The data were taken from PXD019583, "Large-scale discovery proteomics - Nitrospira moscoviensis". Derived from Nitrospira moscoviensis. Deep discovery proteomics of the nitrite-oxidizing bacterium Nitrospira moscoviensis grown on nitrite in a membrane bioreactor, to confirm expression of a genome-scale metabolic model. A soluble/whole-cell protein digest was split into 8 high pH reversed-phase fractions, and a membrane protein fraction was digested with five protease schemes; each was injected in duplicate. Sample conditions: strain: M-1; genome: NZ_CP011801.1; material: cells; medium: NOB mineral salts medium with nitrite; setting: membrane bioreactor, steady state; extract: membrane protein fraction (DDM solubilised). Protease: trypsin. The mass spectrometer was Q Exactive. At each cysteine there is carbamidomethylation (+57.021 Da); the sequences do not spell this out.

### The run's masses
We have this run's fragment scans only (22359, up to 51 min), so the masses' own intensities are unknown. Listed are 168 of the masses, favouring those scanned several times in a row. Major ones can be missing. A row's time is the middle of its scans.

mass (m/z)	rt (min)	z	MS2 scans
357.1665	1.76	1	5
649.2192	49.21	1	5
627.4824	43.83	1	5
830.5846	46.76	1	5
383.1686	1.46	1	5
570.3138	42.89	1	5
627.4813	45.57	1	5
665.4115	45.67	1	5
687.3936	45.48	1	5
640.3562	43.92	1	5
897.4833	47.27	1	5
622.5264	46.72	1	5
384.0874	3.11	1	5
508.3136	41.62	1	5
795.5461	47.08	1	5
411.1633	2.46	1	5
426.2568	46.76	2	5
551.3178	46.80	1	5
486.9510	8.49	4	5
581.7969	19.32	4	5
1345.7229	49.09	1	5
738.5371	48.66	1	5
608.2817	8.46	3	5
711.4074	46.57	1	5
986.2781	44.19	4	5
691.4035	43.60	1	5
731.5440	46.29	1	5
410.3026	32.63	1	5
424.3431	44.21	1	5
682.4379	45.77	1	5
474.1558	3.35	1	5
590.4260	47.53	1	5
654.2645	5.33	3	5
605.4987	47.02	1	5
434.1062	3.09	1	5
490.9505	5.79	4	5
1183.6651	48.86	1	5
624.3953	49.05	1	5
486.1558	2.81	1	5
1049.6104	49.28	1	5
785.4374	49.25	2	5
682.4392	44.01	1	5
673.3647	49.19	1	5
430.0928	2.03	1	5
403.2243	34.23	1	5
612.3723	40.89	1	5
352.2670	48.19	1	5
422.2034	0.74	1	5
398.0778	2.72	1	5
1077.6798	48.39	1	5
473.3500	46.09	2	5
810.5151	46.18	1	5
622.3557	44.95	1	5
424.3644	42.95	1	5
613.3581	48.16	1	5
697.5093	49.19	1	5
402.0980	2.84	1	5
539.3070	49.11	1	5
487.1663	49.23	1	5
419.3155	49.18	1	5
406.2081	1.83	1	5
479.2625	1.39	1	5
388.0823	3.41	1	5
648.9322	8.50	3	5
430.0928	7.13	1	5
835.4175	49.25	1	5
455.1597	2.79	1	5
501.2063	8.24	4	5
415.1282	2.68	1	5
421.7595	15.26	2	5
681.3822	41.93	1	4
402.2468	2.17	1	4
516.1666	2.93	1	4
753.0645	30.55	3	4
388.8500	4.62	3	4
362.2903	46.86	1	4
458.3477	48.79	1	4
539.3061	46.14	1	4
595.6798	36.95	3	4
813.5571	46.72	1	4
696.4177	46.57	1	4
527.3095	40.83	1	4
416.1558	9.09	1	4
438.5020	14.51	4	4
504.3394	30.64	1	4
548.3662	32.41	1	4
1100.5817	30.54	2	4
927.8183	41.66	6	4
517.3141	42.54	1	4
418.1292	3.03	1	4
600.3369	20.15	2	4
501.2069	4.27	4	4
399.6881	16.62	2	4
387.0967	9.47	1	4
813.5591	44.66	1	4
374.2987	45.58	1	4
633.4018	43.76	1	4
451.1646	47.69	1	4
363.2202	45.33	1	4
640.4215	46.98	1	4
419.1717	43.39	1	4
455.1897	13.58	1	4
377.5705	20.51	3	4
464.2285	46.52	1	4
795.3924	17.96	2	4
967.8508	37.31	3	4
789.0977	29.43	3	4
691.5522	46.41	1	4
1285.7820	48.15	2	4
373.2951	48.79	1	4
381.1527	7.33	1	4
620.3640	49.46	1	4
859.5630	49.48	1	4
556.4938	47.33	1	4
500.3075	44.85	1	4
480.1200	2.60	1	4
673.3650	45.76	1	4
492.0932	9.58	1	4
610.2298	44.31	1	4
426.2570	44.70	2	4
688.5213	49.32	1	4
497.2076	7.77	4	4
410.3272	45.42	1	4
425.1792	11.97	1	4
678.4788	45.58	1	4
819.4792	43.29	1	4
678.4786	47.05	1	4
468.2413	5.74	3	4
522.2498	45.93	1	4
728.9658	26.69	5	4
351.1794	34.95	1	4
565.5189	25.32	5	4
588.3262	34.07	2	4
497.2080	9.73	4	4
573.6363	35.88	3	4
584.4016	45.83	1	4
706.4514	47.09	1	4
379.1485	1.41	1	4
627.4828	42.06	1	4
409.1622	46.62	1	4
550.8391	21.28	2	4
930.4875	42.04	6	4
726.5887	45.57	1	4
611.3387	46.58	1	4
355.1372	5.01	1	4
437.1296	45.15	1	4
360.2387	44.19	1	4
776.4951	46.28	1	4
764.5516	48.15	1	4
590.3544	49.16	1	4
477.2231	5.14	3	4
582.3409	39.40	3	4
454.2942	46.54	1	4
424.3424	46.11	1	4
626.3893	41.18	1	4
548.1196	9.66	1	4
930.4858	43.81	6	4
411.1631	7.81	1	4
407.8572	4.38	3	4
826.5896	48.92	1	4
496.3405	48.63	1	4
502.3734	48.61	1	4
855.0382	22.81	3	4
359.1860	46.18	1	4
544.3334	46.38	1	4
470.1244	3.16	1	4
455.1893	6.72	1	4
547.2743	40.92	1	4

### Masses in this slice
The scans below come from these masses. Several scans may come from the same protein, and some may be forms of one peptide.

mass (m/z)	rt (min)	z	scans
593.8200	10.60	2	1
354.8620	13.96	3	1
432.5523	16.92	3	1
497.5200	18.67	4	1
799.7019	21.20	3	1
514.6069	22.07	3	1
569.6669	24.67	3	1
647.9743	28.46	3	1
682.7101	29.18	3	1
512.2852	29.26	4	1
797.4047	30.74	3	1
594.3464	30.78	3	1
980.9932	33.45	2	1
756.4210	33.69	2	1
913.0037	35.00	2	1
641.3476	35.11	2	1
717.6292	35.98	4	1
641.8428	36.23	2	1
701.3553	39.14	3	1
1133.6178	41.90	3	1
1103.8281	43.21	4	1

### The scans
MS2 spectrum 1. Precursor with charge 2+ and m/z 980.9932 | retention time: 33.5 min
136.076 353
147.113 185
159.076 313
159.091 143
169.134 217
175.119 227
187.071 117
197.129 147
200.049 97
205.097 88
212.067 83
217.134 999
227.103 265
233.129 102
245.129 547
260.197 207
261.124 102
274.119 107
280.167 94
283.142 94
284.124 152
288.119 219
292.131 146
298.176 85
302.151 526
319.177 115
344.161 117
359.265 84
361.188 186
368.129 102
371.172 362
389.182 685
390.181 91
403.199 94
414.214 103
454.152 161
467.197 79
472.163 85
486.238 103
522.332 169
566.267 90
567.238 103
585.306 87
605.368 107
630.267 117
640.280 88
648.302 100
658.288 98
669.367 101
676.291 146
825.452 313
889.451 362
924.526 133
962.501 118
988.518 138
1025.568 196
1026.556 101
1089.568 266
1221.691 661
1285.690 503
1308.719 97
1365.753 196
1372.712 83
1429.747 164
Peak labels: y1 at 147.113, y2 at 260.197, y3 at 359.265, y4 at 522.332, y5 at 669.367, y7 at 889.451, y8 at 988.518, y9 at 1089.568, y11 at 1285.690, y12 at 1372.712, y13 at 1429.747, b2 at 159.076, b3 at 288.119, b7 at 676.291, y5-CH4SO at 605.368, y7-CH4SO at 825.452, y8-CH4SO at 924.526, y9-CH4SO at 1025.568, y11-CH4SO at 1221.691, y12-CH4SO at 1308.719, y13-CH4SO at 1365.753, b7-H2O at 658.288, a7 at 648.302, internal FGS-H2O at 274.119, internal PVT-H2O at 280.167, internal GEP at 284.124, internal FGS at 292.131, internal PVT at 298.176, internal PFG at 302.151, internal GYM(+15.99) at 368.129, internal PFGS at 389.182, internal VGYM(+15.99) at 467.197, internal PFGSP at 486.238, internal PFGSPV at 585.306, imm(Y) at 136.076
First choice: TGEPFGSPVTVGYM(+15.99)YVLK
Probability: 0.99
From: DNA-directed RNA polymerase subunit beta (rpoB, A0A0K2GAJ6)

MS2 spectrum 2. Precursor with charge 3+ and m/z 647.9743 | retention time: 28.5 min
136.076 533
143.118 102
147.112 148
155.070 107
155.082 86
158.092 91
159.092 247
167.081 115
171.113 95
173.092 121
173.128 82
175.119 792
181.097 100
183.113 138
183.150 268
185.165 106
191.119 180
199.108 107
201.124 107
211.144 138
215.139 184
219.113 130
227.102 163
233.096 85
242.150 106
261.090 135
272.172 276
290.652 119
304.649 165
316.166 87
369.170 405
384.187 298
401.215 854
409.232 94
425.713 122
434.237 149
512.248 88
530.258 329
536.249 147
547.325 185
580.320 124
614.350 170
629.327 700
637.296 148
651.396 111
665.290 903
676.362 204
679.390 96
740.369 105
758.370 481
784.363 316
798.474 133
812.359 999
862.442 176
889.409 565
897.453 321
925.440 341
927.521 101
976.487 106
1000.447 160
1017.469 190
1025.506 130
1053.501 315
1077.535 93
Peak labels: y1 at 175.119, y3 at 401.215, y4 at 530.258, y5 at 629.327, y6 at 758.370, y7 at 889.409, y8 at 1017.469, b4 at 536.249, b5 at 665.290, b6 at 812.359, b7 at 925.440, b8 at 1053.501, y1-NH3 at 158.092, y3-NH3 at 384.187, y4-H2O at 512.248, y8-NH3 at 1000.447, a5 at 637.296, a6 at 784.363, a7 at 897.453, a8 at 1025.506, internal EP-CO at 199.108, internal EP at 227.102, internal ME-CO at 233.096, internal LQ at 242.150, internal ME at 261.090, imm(Y) at 136.076
First choice: RSYEEFLQMEVEPER
Probability: 0.99
From: DNA-directed RNA polymerase subunit beta (rpoB, A0A0K2GAJ6)

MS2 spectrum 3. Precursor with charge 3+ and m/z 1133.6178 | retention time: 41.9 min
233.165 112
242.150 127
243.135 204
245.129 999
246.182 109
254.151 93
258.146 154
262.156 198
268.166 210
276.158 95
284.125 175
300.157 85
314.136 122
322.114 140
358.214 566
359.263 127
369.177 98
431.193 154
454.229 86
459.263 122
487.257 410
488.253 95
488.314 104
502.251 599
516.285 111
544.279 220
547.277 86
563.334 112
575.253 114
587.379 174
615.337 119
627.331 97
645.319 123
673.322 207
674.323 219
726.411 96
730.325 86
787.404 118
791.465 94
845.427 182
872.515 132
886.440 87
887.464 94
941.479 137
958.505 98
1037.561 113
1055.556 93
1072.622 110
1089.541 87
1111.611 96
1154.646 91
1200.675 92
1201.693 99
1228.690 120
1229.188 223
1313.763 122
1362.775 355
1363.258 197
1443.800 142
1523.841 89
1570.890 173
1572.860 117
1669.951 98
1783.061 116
Peak labels: y2 at 246.182, y3 at 359.263, y4 at 488.314, y5 at 587.379, y8 at 872.515, y10 at 1072.622, y11 at 1200.675, y12 at 1313.763, y14 at 1570.890, y15 at 1669.951, y16 at 1783.061, y22(2+) at 1229.188, y25(2+) at 1362.775, b3 at 284.125, b4 at 431.193, b5 at 544.279, b6 at 673.322, a5 at 516.285, internal SLG at 258.146, internal PGL at 268.166, internal PES at 314.136, internal PFL at 358.214, internal EPFL at 487.257, b6 iso1 at 674.323
First choice: GEPFLEPGLPESFN(+0.98)VLVKELQSLGLDVELVK with an M+2 precursor
Probability: 0.90
From: DNA-directed RNA polymerase subunit beta (rpoB, A0A0K2GAJ6)

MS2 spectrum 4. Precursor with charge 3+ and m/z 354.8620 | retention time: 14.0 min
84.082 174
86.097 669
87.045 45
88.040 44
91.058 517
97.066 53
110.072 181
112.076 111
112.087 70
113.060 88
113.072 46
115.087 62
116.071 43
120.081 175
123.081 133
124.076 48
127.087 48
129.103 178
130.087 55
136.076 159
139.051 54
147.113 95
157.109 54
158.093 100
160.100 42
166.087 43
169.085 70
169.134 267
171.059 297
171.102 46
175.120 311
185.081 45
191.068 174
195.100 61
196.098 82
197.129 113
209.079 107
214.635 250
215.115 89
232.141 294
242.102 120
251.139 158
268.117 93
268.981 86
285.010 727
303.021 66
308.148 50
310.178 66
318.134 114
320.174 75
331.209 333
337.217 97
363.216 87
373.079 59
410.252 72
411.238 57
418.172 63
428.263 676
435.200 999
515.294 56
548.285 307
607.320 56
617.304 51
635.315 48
Peak labels: y1 at 175.120, y2 at 232.141, y3 at 331.209, y4 at 428.263, y4(2+) at 214.635, y5 at 515.294, b2 at 320.174, b3 at 435.200, b4 at 548.285, b5 at 635.315, y1-H2O at 157.109, y1-NH3 at 158.093, y2-NH3 at 215.115, y4-H2O at 410.252, y4-NH3 at 411.238, b3-NH3 at 418.172, b5-H2O at 617.304, a5 at 607.320, internal PV-CO at 169.134, internal PV at 197.129, imm(L/I) at 86.097, imm(D) at 88.040, imm(R-NH3) at 112.087, imm(Y) at 136.076
First choice: RYDLSPVGR
Probability: 0.99
From: DNA-directed RNA polymerase subunit beta (rpoB, A0A0K2GAJ6)

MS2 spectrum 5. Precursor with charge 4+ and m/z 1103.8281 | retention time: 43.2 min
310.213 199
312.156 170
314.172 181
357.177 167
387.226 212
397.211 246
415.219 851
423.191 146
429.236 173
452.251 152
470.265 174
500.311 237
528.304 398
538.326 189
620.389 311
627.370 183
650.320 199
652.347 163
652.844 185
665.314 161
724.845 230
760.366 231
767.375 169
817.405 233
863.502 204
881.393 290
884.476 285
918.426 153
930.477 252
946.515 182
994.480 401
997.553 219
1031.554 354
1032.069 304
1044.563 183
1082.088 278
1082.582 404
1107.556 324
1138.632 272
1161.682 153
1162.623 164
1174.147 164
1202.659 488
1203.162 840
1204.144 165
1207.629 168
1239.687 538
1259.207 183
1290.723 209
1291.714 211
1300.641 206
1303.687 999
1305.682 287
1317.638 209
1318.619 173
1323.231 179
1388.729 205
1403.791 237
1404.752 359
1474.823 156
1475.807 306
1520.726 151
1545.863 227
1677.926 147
Peak labels: y3 at 423.191, y5 at 665.314, y7 at 881.393, y8 at 994.480, y9 at 1107.556, y11 at 1303.687, y11(2+) at 652.347, y12 at 1404.752, b4 at 415.219, b5 at 528.304, b6 at 627.370, b8 at 884.476, b9 at 997.553, y8-CH4SO at 930.477, y11-CH4SO at 1239.687, y23-NH3(2+) at 1305.682, b4-H2O at 397.211, a4 at 387.226, a5 at 500.311, internal PVI at 310.213, internal AEI at 314.172, internal VEQ at 357.177, internal IVES at 429.236, internal IVEQ at 470.265, internal PVILD at 538.326, y11(2+) iso1 at 652.844
First choice: LTAEIVEQIVESDVEEFKVIYLDTATATPVILDTLEM(+15.99)EK with an M+1 precursor
Probability: 0.90
From: DNA-directed RNA polymerase subunit beta (rpoB, A0A0K2GAJ6)

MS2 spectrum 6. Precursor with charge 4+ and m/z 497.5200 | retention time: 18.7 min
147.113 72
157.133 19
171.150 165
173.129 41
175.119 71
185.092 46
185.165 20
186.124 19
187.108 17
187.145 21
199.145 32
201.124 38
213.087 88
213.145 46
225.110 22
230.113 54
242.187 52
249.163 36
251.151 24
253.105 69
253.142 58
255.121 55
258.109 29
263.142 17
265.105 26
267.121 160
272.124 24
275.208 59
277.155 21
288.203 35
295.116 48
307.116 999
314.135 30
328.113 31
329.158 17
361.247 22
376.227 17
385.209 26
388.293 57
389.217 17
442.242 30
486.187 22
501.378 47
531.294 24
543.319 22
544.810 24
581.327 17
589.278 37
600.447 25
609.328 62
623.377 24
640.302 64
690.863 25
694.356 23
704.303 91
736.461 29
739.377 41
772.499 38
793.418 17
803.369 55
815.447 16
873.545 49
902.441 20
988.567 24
Peak labels: y1 at 147.113, y2 at 275.208, y3 at 388.293, y4 at 501.378, y5 at 600.447, y7 at 772.499, y8 at 873.545, y9 at 988.567, y10(2+) at 543.319, b2 at 199.145, b8 at 902.441, b7-H2O(2+) at 385.209, a2 at 171.150
First choice: VVGRDLM(+15.99)DPDTGDVILKK
Probability: 0.99
From: DNA-directed RNA polymerase subunit beta (rpoB, A0A0K2GAJ6)

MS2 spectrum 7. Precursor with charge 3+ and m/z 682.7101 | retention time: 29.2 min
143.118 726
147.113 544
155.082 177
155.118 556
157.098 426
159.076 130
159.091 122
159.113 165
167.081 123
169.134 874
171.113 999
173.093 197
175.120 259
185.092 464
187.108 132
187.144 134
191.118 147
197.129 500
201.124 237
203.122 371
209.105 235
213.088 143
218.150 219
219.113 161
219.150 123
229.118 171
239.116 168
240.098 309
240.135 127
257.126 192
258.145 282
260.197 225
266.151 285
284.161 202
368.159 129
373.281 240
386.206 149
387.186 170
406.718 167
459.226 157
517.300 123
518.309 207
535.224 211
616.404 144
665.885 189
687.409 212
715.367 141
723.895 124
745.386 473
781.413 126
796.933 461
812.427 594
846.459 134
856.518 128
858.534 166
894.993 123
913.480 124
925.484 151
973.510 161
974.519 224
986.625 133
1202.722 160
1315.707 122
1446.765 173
Peak labels: y1 at 147.113, y2 at 260.197, y3 at 373.281, y3(2+) at 187.144, y5 at 616.404, y7 at 858.534, y8 at 986.625, y12(2+) at 665.885, y14(2+) at 796.933, y15(2+) at 846.459, y16(2+) at 894.993, b2 at 171.113, b3 at 258.145, b3-H2O at 240.135, a2 at 143.118, internal SPV-H2O at 266.151, internal SPV at 284.161, internal EKE at 387.186, internal PVFD at 459.226
First choice: VASPVFDGASEKEIKDLLK
Probability: 0.99
From: DNA-directed RNA polymerase subunit beta (rpoB, A0A0K2GAJ6)

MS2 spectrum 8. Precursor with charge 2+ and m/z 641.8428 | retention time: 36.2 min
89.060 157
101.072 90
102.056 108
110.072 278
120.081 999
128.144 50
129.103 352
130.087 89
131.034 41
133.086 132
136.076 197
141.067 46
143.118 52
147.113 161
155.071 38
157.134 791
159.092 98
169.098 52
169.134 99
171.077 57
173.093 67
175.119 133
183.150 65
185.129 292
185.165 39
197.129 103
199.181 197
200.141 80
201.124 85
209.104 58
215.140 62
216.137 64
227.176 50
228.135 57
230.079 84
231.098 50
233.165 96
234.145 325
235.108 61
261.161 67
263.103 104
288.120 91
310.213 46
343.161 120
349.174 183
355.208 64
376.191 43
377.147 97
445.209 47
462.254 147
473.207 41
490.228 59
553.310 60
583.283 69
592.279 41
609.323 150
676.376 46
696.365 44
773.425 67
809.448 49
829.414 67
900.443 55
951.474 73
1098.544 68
Peak labels: y1 at 147.113, y2 at 234.145, y3 at 349.174, y4 at 462.254, y5 at 609.323, y8 at 951.474, y9 at 1098.544, b2 at 185.129, y1-H2O at 129.103, y1-NH3 at 130.087, y2-H2O at 216.137, a2 at 157.134, internal NL-CO at 200.141, internal NL at 228.135, internal DN at 230.079, internal LF-CO at 233.165, internal FD-CO at 235.108, internal LF at 261.161, internal FD at 263.103, internal DNL at 343.161, internal FDN at 377.147, internal LFDN at 490.228, imm(F) at 120.081
First choice: ALFDNLFLN(+0.98)SK
Probability: 0.99
From: DNA-directed RNA polymerase subunit beta (rpoB, A0A0K2GAJ6)

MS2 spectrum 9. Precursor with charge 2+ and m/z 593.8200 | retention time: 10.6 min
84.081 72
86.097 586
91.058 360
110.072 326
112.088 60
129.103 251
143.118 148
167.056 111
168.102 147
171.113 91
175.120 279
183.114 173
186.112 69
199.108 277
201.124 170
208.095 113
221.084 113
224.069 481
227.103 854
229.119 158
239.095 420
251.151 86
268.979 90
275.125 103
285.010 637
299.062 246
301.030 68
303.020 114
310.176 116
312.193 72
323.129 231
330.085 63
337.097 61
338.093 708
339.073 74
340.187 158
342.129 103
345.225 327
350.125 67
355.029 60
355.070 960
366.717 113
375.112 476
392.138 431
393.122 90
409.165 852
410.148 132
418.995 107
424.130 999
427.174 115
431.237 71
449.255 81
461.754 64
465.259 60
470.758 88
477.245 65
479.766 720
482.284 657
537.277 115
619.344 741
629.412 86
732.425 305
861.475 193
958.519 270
Peak labels: y1 at 175.120, y3 at 345.225, y4 at 482.284, y5 at 619.344, y5(2+) at 310.176, y6 at 732.425, y6(2+) at 366.717, y7 at 861.475, y7(2+) at 431.237, y8 at 958.519, y8(2+) at 479.766, y9(2+) at 537.277, b2 at 229.119, y4-NH3 at 465.259, y8-H2O(2+) at 470.758, a2 at 201.124, internal PEI at 340.187, internal DPE at 342.129, internal PEIH at 477.245, imm(L/I) at 86.097, imm(H) at 110.072, imm(R-NH3) at 112.088
First choice: LDPEIHHGLR
Probability: 0.99
From: DNA-directed RNA polymerase subunit beta (rpoB, A0A0K2GAJ6)

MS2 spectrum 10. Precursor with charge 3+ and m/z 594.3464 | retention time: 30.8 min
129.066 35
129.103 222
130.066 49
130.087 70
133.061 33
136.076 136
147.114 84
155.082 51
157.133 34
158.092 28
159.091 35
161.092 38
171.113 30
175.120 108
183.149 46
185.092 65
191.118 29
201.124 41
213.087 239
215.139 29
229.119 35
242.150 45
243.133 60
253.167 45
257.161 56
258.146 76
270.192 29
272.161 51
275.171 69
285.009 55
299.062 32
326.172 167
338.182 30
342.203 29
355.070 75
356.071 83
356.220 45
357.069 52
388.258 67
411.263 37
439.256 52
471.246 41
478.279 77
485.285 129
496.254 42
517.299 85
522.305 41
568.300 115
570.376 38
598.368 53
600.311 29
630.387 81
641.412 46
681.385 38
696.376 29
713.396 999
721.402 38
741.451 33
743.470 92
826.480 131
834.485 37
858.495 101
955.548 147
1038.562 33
Peak labels: y1 at 147.114, y2 at 275.171, y3 at 388.258, y4 at 517.299, y5 at 630.387, y6 at 743.470, y7 at 858.495, y8 at 955.548, y8(2+) at 478.279, b2 at 270.192, b4 at 485.285, b5 at 598.368, b6 at 713.396, b7 at 826.480, b9 at 1038.562, y1-H2O at 129.103, y1-NH3 at 130.087, y2-H2O at 257.161, y2-NH3 at 258.146, b2-NH3 at 253.167, b6-NH3 at 696.376, a5 at 570.376, internal PD-CO at 185.092, internal ID-CO at 201.124, internal PD at 213.087, internal IE-CO at 215.139, internal ID at 229.119, internal IQ at 242.150, internal IE at 243.133, internal DIP at 326.172, internal IDI at 342.203, internal LIE at 356.220, internal IDIP at 439.256, internal DLIE at 471.246, internal PDLIE at 568.300, internal PDLIEI at 681.385
First choice: IRTNIDIPDLIEIQK
Probability: 0.99
From: DNA-directed RNA polymerase subunit beta (rpoB, A0A0K2GAJ6)

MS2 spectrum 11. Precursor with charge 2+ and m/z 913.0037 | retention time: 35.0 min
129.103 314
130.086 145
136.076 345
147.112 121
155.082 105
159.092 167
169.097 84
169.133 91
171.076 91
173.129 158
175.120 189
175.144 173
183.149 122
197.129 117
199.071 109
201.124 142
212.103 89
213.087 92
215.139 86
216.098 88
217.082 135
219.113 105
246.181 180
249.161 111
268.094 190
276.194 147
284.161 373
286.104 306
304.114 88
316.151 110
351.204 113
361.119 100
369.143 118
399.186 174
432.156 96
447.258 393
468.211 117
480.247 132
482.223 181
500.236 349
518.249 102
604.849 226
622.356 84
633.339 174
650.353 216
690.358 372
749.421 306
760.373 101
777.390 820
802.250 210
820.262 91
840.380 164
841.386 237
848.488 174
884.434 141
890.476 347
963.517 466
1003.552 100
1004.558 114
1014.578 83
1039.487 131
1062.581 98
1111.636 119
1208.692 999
Peak labels: y1 at 147.112, y2 at 246.181, y10 at 1014.578, y11 at 1111.636, y12 at 1208.692, y12(2+) at 604.849, b2 at 217.082, b3 at 304.114, b5 at 518.249, y1-H2O at 129.103, y1-NH3 at 130.086, b2-H2O at 199.071, b3-H2O at 286.104, b4-H2O at 399.186, b5-H2O at 500.236, internal VPPG at 351.204, internal PPGVE at 480.247
First choice: DTSLTVPPGVEGIVVDVK
Probability: 0.90
From: DNA-directed RNA polymerase subunit beta (rpoB, A0A0K2GAJ6)

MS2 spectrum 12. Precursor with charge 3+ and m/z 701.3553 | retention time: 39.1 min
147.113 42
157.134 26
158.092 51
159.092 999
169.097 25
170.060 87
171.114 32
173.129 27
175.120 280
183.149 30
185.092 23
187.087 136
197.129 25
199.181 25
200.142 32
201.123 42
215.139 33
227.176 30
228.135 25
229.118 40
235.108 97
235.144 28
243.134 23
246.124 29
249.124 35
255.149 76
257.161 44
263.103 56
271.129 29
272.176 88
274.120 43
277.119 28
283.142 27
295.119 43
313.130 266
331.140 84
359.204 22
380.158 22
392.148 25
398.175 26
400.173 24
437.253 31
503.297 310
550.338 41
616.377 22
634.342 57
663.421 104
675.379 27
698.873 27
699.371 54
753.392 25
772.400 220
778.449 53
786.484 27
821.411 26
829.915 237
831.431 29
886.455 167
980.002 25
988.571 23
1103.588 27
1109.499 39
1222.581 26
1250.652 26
Peak labels: y1 at 175.120, y3 at 437.253, y4 at 550.338, y5 at 663.421, y6 at 778.449, y8(2+) at 503.297, y10(2+) at 634.342, y11(2+) at 698.873, y12(2+) at 772.400, y13(2+) at 829.915, y14(2+) at 886.455, b3 at 331.140, y1-NH3 at 158.092, y2-NH3 at 257.161, y8-NH3 at 988.571, y9-NH3 at 1103.588, y10-NH3 at 1250.652, y13-NH3(2+) at 821.411, b3-H2O at 313.130, internal IL-CO at 199.181, internal LD-CO at 201.123, internal IL at 227.176, internal LD at 229.118, internal DF-CO at 235.108, internal SW-CO at 246.124, internal FE-CO at 249.124, internal DF at 263.103, internal SW at 274.120, internal FE at 277.119, internal DFE at 392.148, imm(W) at 159.092
First choice: GSWLDFEFDARDILYVR
Probability: 0.99
From: DNA-directed RNA polymerase subunit beta (rpoB, A0A0K2GAJ6)

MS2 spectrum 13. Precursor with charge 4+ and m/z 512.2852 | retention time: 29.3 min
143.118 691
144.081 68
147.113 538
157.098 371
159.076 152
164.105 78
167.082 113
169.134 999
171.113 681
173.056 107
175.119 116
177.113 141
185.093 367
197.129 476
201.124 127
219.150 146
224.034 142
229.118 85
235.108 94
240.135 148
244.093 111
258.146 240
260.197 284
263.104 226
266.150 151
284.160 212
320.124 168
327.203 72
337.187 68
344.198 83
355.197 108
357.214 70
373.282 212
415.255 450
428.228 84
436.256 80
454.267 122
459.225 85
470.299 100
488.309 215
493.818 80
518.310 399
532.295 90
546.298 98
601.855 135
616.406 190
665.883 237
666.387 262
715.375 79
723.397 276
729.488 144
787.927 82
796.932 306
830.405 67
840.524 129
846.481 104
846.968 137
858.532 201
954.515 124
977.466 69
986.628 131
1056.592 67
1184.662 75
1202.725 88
The same neutral mass as scan 7, in a different charge state and at about the same time. The peaks in common include that scan's y1, y2, y3, y5, y7, y8, y12(2+) and y14(2+).
Peak labels: y1 at 147.113, y2 at 260.197, y3 at 373.282, y4 at 488.309, y5 at 616.406, y6 at 729.488, y7 at 858.532, y8 at 986.628, y8(2+) at 493.818, y10(2+) at 601.855, y12(2+) at 665.883, y13(2+) at 723.397, y14(2+) at 796.932, b2 at 171.113, b3 at 258.146, b4 at 355.197, b5 at 454.267, y4-H2O at 470.299, y7-H2O at 840.524, y14-H2O(2+) at 787.927, b3-H2O at 240.135, b4-H2O at 337.187, b5-H2O at 436.256, a2 at 143.118, a4 at 327.203, internal SP-CO at 157.098, internal AS at 159.076, internal SP-H2O at 167.082, internal PV-CO at 169.134, internal DG at 173.056, internal SP at 185.093, internal PV at 197.129, internal DL-CO at 201.124, internal DL at 229.118, internal FD-CO at 235.108, internal DGA at 244.093, internal FD at 263.104, internal SPV-H2O at 266.150, internal SPV at 284.160, internal FDG at 320.124, internal PVF at 344.198, internal IKD at 357.214, internal PVFD at 459.225, y12(2+) iso1 at 666.387
First choice: VASPVFDGASEKEIKDLLK
Probability: 0.99
From: DNA-directed RNA polymerase subunit beta (rpoB, A0A0K2GAJ6)

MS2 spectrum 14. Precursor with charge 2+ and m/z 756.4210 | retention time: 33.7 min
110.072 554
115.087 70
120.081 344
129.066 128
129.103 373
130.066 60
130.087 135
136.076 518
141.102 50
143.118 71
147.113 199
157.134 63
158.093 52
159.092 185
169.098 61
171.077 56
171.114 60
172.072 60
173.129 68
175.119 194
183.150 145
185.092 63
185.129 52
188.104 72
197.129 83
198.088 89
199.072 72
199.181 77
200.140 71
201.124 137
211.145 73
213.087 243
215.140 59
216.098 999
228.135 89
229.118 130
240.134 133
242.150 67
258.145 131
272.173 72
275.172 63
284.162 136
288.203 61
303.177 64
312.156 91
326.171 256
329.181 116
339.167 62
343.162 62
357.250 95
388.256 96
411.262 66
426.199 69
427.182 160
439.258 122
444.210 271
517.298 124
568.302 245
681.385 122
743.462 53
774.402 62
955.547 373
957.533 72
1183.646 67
Compared with scan 10, the neutral mass is about 269.19 Da lighter. Recurring here: that scan's y1, y2, y3, y4, y6 and y8. Moved by the same mass: that scan's b4 to 216.098 (b2 here), b5 to 329.181 (b3 here), b6 to 444.210 (b4 here).
Peak labels: y1 at 147.113, y2 at 275.172, y3 at 388.256, y4 at 517.298, y6 at 743.462, y8 at 955.547, b2 at 216.098, b3 at 329.181, b4 at 444.210, y1-H2O at 129.103, y1-NH3 at 130.087, y2-NH3 at 258.145, b2-H2O at 198.088, b2-NH3 at 199.072, b3-NH3 at 312.156, b4-H2O at 426.199, b4-NH3 at 427.182, a2 at 188.104, internal DIP at 326.171, internal NID at 343.162, internal IDIP at 439.258, internal PDLIE at 568.302, internal PDLIEI at 681.385
First choice: TNIDIPDLIEIQK
Probability: 0.99
From: DNA-directed RNA polymerase subunit beta (rpoB, A0A0K2GAJ6)

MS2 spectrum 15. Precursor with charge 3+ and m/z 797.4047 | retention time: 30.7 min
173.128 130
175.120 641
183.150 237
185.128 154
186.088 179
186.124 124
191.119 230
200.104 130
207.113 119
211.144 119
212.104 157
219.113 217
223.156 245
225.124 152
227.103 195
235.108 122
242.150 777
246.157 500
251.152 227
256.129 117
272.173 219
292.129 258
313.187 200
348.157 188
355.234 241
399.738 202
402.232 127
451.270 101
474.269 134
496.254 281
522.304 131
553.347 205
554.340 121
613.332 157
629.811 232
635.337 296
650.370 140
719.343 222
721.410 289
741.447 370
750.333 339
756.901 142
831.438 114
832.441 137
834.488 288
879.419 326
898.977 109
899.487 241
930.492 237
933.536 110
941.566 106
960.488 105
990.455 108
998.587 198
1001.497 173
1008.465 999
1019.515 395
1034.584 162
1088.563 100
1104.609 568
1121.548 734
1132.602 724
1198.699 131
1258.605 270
Peak labels: y1 at 175.120, y2 at 246.157, y4 at 474.269, y7 at 879.419, y8 at 1008.465, y9 at 1121.548, y10 at 1258.605, y10(2+) at 629.811, b5 at 613.332, b7 at 831.438, b9 at 1019.515, b10 at 1132.602, b11(2+) at 635.337, y8-H2O at 990.455, b9-H2O at 1001.497, a10 at 1104.609, internal SIHI at 451.270
First choice: LVREDAFTSIHIEEFEVEAR
Probability: 0.99
From: DNA-directed RNA polymerase subunit beta (rpoB, A0A0K2GAJ6)

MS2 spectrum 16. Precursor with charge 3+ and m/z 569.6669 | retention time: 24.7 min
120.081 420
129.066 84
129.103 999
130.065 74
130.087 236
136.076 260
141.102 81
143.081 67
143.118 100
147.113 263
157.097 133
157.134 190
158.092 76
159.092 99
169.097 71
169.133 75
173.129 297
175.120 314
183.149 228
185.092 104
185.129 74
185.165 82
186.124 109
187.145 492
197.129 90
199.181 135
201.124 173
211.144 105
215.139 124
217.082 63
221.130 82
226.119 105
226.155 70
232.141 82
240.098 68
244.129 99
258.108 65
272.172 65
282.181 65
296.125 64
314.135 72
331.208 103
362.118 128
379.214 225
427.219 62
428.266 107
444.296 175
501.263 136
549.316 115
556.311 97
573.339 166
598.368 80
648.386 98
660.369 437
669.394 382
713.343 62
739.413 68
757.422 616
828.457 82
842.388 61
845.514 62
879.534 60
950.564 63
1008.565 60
Peak labels: y1 at 175.120, y2 at 232.141, y3 at 331.208, y4 at 444.296, y5 at 573.339, y6 at 660.369, y7 at 757.422, y7(2+) at 379.214, y8 at 828.457, b2 at 143.081, b6 at 556.311, b7 at 669.394, b9 at 879.534, b10 at 950.564, y1-NH3 at 158.092, y7-H2O at 739.413, internal PLA at 282.181, internal PSE-H2O at 296.125, internal PSE at 314.135, internal PSEL at 427.219
First choice: AAGVKEIPLAPSELVGR
Probability: 0.99
From: DNA-directed RNA polymerase subunit beta (rpoB, A0A0K2GAJ6)

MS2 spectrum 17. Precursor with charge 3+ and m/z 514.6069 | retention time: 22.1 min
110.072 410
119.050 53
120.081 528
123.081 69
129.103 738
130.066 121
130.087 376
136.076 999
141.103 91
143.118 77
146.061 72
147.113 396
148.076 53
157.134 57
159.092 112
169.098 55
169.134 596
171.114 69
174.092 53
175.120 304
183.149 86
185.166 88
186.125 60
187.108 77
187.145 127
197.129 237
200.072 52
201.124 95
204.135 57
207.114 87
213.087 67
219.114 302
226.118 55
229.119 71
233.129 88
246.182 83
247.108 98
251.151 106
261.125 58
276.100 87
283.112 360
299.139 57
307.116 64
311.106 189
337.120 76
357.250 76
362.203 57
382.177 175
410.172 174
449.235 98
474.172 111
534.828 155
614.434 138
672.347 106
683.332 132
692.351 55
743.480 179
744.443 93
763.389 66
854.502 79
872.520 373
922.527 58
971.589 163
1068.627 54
Peak labels: y1 at 147.113, y2 at 246.182, y5 at 614.434, y6 at 743.480, y7 at 872.520, y8 at 971.589, y9 at 1068.627, y9(2+) at 534.828, b2 at 311.106, b3 at 474.172, y1-H2O at 129.103, y1-NH3 at 130.087, y7-H2O at 854.502, b2-CH4SO at 247.108, b3-CH4SO at 410.172, a2 at 283.112, imm(Y) at 136.076
First choice: M(+15.99)YYPVEEIRVVK
Probability: 0.99
From: DNA-directed RNA polymerase subunit beta (rpoB, A0A0K2GAJ6)

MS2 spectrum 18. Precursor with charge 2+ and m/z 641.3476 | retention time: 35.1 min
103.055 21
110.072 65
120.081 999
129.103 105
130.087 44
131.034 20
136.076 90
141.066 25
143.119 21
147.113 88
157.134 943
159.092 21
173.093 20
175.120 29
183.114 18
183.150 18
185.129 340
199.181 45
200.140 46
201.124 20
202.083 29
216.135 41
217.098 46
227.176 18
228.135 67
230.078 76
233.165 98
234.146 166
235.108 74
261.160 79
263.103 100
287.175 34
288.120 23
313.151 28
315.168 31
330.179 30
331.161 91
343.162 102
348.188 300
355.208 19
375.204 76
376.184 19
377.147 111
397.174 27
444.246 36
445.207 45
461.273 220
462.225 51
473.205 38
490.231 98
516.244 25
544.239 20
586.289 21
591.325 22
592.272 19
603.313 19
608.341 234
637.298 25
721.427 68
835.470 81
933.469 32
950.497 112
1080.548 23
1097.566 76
Relative to scan 8, the neutral mass is about 0.99 Da lighter. Shared peaks include scan 8's b2, y1 and y2. Shifted by that mass: scan 8's y3 to 348.188, y4 to 461.273, y5 to 608.341, y8 to 950.497, y9 to 1097.566.
Peak labels: y1 at 147.113, y2 at 234.146, y3 at 348.188, y4 at 461.273, y5 at 608.341, y6 at 721.427, y7 at 835.470, y8 at 950.497, y9 at 1097.566, b2 at 185.129, y1-H2O at 129.103, y1-NH3 at 130.087, y2-H2O at 216.135, y3-H2O at 330.179, y3-NH3 at 331.161, y4-NH3 at 444.246, y8-NH3 at 933.469, y9-NH3 at 1080.548, b5-NH3 at 544.239, a2 at 157.134, internal NL-CO at 200.140, internal NS at 202.083, internal NL at 228.135, internal DN at 230.078, internal LF-CO at 233.165, internal FD-CO at 235.108, internal LF at 261.160, internal FD at 263.103, internal LNS at 315.168, internal DNL at 343.162, internal NLF at 375.204, internal FDN at 377.147, internal LFDN at 490.231, imm(F) at 120.081
First choice: ALFDNLFLNSK
Probability: 0.99
From: DNA-directed RNA polymerase subunit beta (rpoB, A0A0K2GAJ6)

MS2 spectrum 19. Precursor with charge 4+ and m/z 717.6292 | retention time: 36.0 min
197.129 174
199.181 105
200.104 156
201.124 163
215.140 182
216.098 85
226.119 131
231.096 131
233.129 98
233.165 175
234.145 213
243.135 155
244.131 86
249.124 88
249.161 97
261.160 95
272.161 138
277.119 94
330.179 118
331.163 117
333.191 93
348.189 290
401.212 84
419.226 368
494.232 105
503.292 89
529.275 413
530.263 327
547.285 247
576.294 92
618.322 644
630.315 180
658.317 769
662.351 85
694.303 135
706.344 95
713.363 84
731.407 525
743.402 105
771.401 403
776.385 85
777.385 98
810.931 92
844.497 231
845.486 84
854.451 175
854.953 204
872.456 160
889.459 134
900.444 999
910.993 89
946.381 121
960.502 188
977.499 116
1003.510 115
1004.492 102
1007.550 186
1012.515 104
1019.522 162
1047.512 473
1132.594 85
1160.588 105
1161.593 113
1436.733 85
Peak labels: y2 at 234.145, y3 at 348.189, y4 at 419.226, y5 at 547.285, y6 at 618.322, y7 at 731.407, y8 at 844.497, y9 at 1007.550, y13 at 1436.733, y15(2+) at 810.931, y16(2+) at 854.451, y17(2+) at 910.993, b5 at 529.275, b6 at 658.317, b7 at 771.401, b8 at 900.444, b9 at 1047.512, b10 at 1160.588, y3-H2O at 330.179, y3-NH3 at 331.163, y4-H2O at 401.212, y5-NH3 at 530.263, y21-NH3(2+) at 1161.593, a7 at 743.402, a9 at 1019.522, prec-NH3(4+) at 713.363, internal AQ at 200.104, internal VT at 201.124, internal EI-CO at 215.140, internal FL-CO at 233.165, internal EI at 243.135, internal DK at 244.131, internal EF-CO at 249.124, internal FL at 261.160, internal LSA at 272.161, internal EF at 277.119, y16(2+) iso1 at 854.953
First choice: GRVTDEIEFLSAIEGDKYIIAQANSK
Probability: 0.99
From: DNA-directed RNA polymerase subunit beta (rpoB, A0A0K2GAJ6)

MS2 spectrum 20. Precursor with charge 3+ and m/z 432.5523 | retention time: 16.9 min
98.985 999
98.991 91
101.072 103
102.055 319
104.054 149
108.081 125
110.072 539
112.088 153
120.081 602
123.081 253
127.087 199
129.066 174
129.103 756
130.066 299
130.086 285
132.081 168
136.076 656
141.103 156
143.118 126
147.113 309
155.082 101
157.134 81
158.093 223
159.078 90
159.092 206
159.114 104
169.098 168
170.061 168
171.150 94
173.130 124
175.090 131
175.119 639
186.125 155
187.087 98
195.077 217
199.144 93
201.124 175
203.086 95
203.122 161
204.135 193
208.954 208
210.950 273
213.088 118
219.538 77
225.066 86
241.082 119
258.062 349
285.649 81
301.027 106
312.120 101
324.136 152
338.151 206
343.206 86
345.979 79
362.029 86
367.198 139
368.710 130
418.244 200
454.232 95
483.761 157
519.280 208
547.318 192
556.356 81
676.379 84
Peak labels: y1 at 175.119, y5(2+) at 368.710, y6(2+) at 418.244, y7(2+) at 483.761, y8(2+) at 519.280, y1-NH3 at 158.093, b2-H2O at 241.082, b3-H2O at 312.120, a1 at 102.055, imm(M) at 104.054, imm(R-NH3) at 112.088, imm(Y) at 136.076
First choice: EEAMVEIYRR
Probability: 0.99
From: DNA-directed RNA polymerase subunit beta (rpoB, A0A0K2GAJ6)

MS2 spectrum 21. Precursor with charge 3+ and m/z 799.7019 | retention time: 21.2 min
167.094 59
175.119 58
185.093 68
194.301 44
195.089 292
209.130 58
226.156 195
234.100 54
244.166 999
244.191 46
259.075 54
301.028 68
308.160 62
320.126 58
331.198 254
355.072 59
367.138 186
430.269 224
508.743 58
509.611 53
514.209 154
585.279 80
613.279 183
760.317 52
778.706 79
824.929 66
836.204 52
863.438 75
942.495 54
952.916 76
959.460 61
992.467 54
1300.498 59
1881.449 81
Peak labels: y2 at 244.166, y3 at 331.198, y4 at 430.269, b2 at 195.089, b4 at 367.138, b5 at 514.209, b6 at 613.279, b7 at 760.317, y2-H2O at 226.156, b3-H2O at 234.100, a2 at 167.094, a6 at 585.279, internal SP at 185.093, internal GDF at 320.126
First choice: HGGDFVM(+15.99)ATPDRIEYM(+15.99)DVSPK
Probability: 0.90
From: DNA-directed RNA polymerase subunit beta (rpoB, A0A0K2GAJ6)

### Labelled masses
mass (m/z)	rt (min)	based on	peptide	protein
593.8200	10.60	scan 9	LDPEIHHGLR	rpoB
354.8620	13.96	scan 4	RYDLSPVGR	rpoB
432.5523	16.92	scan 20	EEAMVEIYRR	rpoB
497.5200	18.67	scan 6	VVGRDLM(+15.99)DPDTGDVILKK	rpoB
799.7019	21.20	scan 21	HGGDFVM(+15.99)ATPDRIEYM(+15.99)DVSPK	rpoB
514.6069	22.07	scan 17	M(+15.99)YYPVEEIRVVK	rpoB
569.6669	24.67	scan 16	AAGVKEIPLAPSELVGR	rpoB
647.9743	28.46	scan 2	RSYEEFLQMEVEPER	rpoB
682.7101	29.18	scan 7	VASPVFDGASEKEIKDLLK	rpoB
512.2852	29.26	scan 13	VASPVFDGASEKEIKDLLK	rpoB
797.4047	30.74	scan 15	LVREDAFTSIHIEEFEVEAR	rpoB
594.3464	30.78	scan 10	IRTNIDIPDLIEIQK	rpoB
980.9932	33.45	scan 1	TGEPFGSPVTVGYM(+15.99)YVLK	rpoB
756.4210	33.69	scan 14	TNIDIPDLIEIQK	rpoB
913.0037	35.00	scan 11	DTSLTVPPGVEGIVVDVK	rpoB
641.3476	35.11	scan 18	ALFDNLFLNSK	rpoB
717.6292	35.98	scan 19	GRVTDEIEFLSAIEGDKYIIAQANSK	rpoB
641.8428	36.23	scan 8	ALFDNLFLN(+0.98)SK	rpoB
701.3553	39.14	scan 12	GSWLDFEFDARDILYVR	rpoB
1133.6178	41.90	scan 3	GEPFLEPGLPESFN(+0.98)VLVKELQSLGLDVELVK with an M+2 precursor	rpoB
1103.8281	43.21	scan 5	LTAEIVEQIVESDVEEFKVIYLDTATATPVILDTLEM(+15.99)EK with an M+1 precursor	rpoB

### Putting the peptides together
- Scans 1, 2, 3, 4, 5, 6, 7, 8, 9, 10, 11, 12, 13, 14, 15, 16, 17, 18, 19, 20 and 21: 19 peptides of DNA-directed RNA polymerase subunit beta (rpoB, A0A0K2GAJ6). These scans cover residues 18-47, 187-203, 229-240, 247-256, 287-303, 324-362, 367-376, 390-409, 604-629, 645-665, 830-849, 923-940, 991-1008, 1156-1174, 1191-1208 and 1285-1315 of its 1318 residues.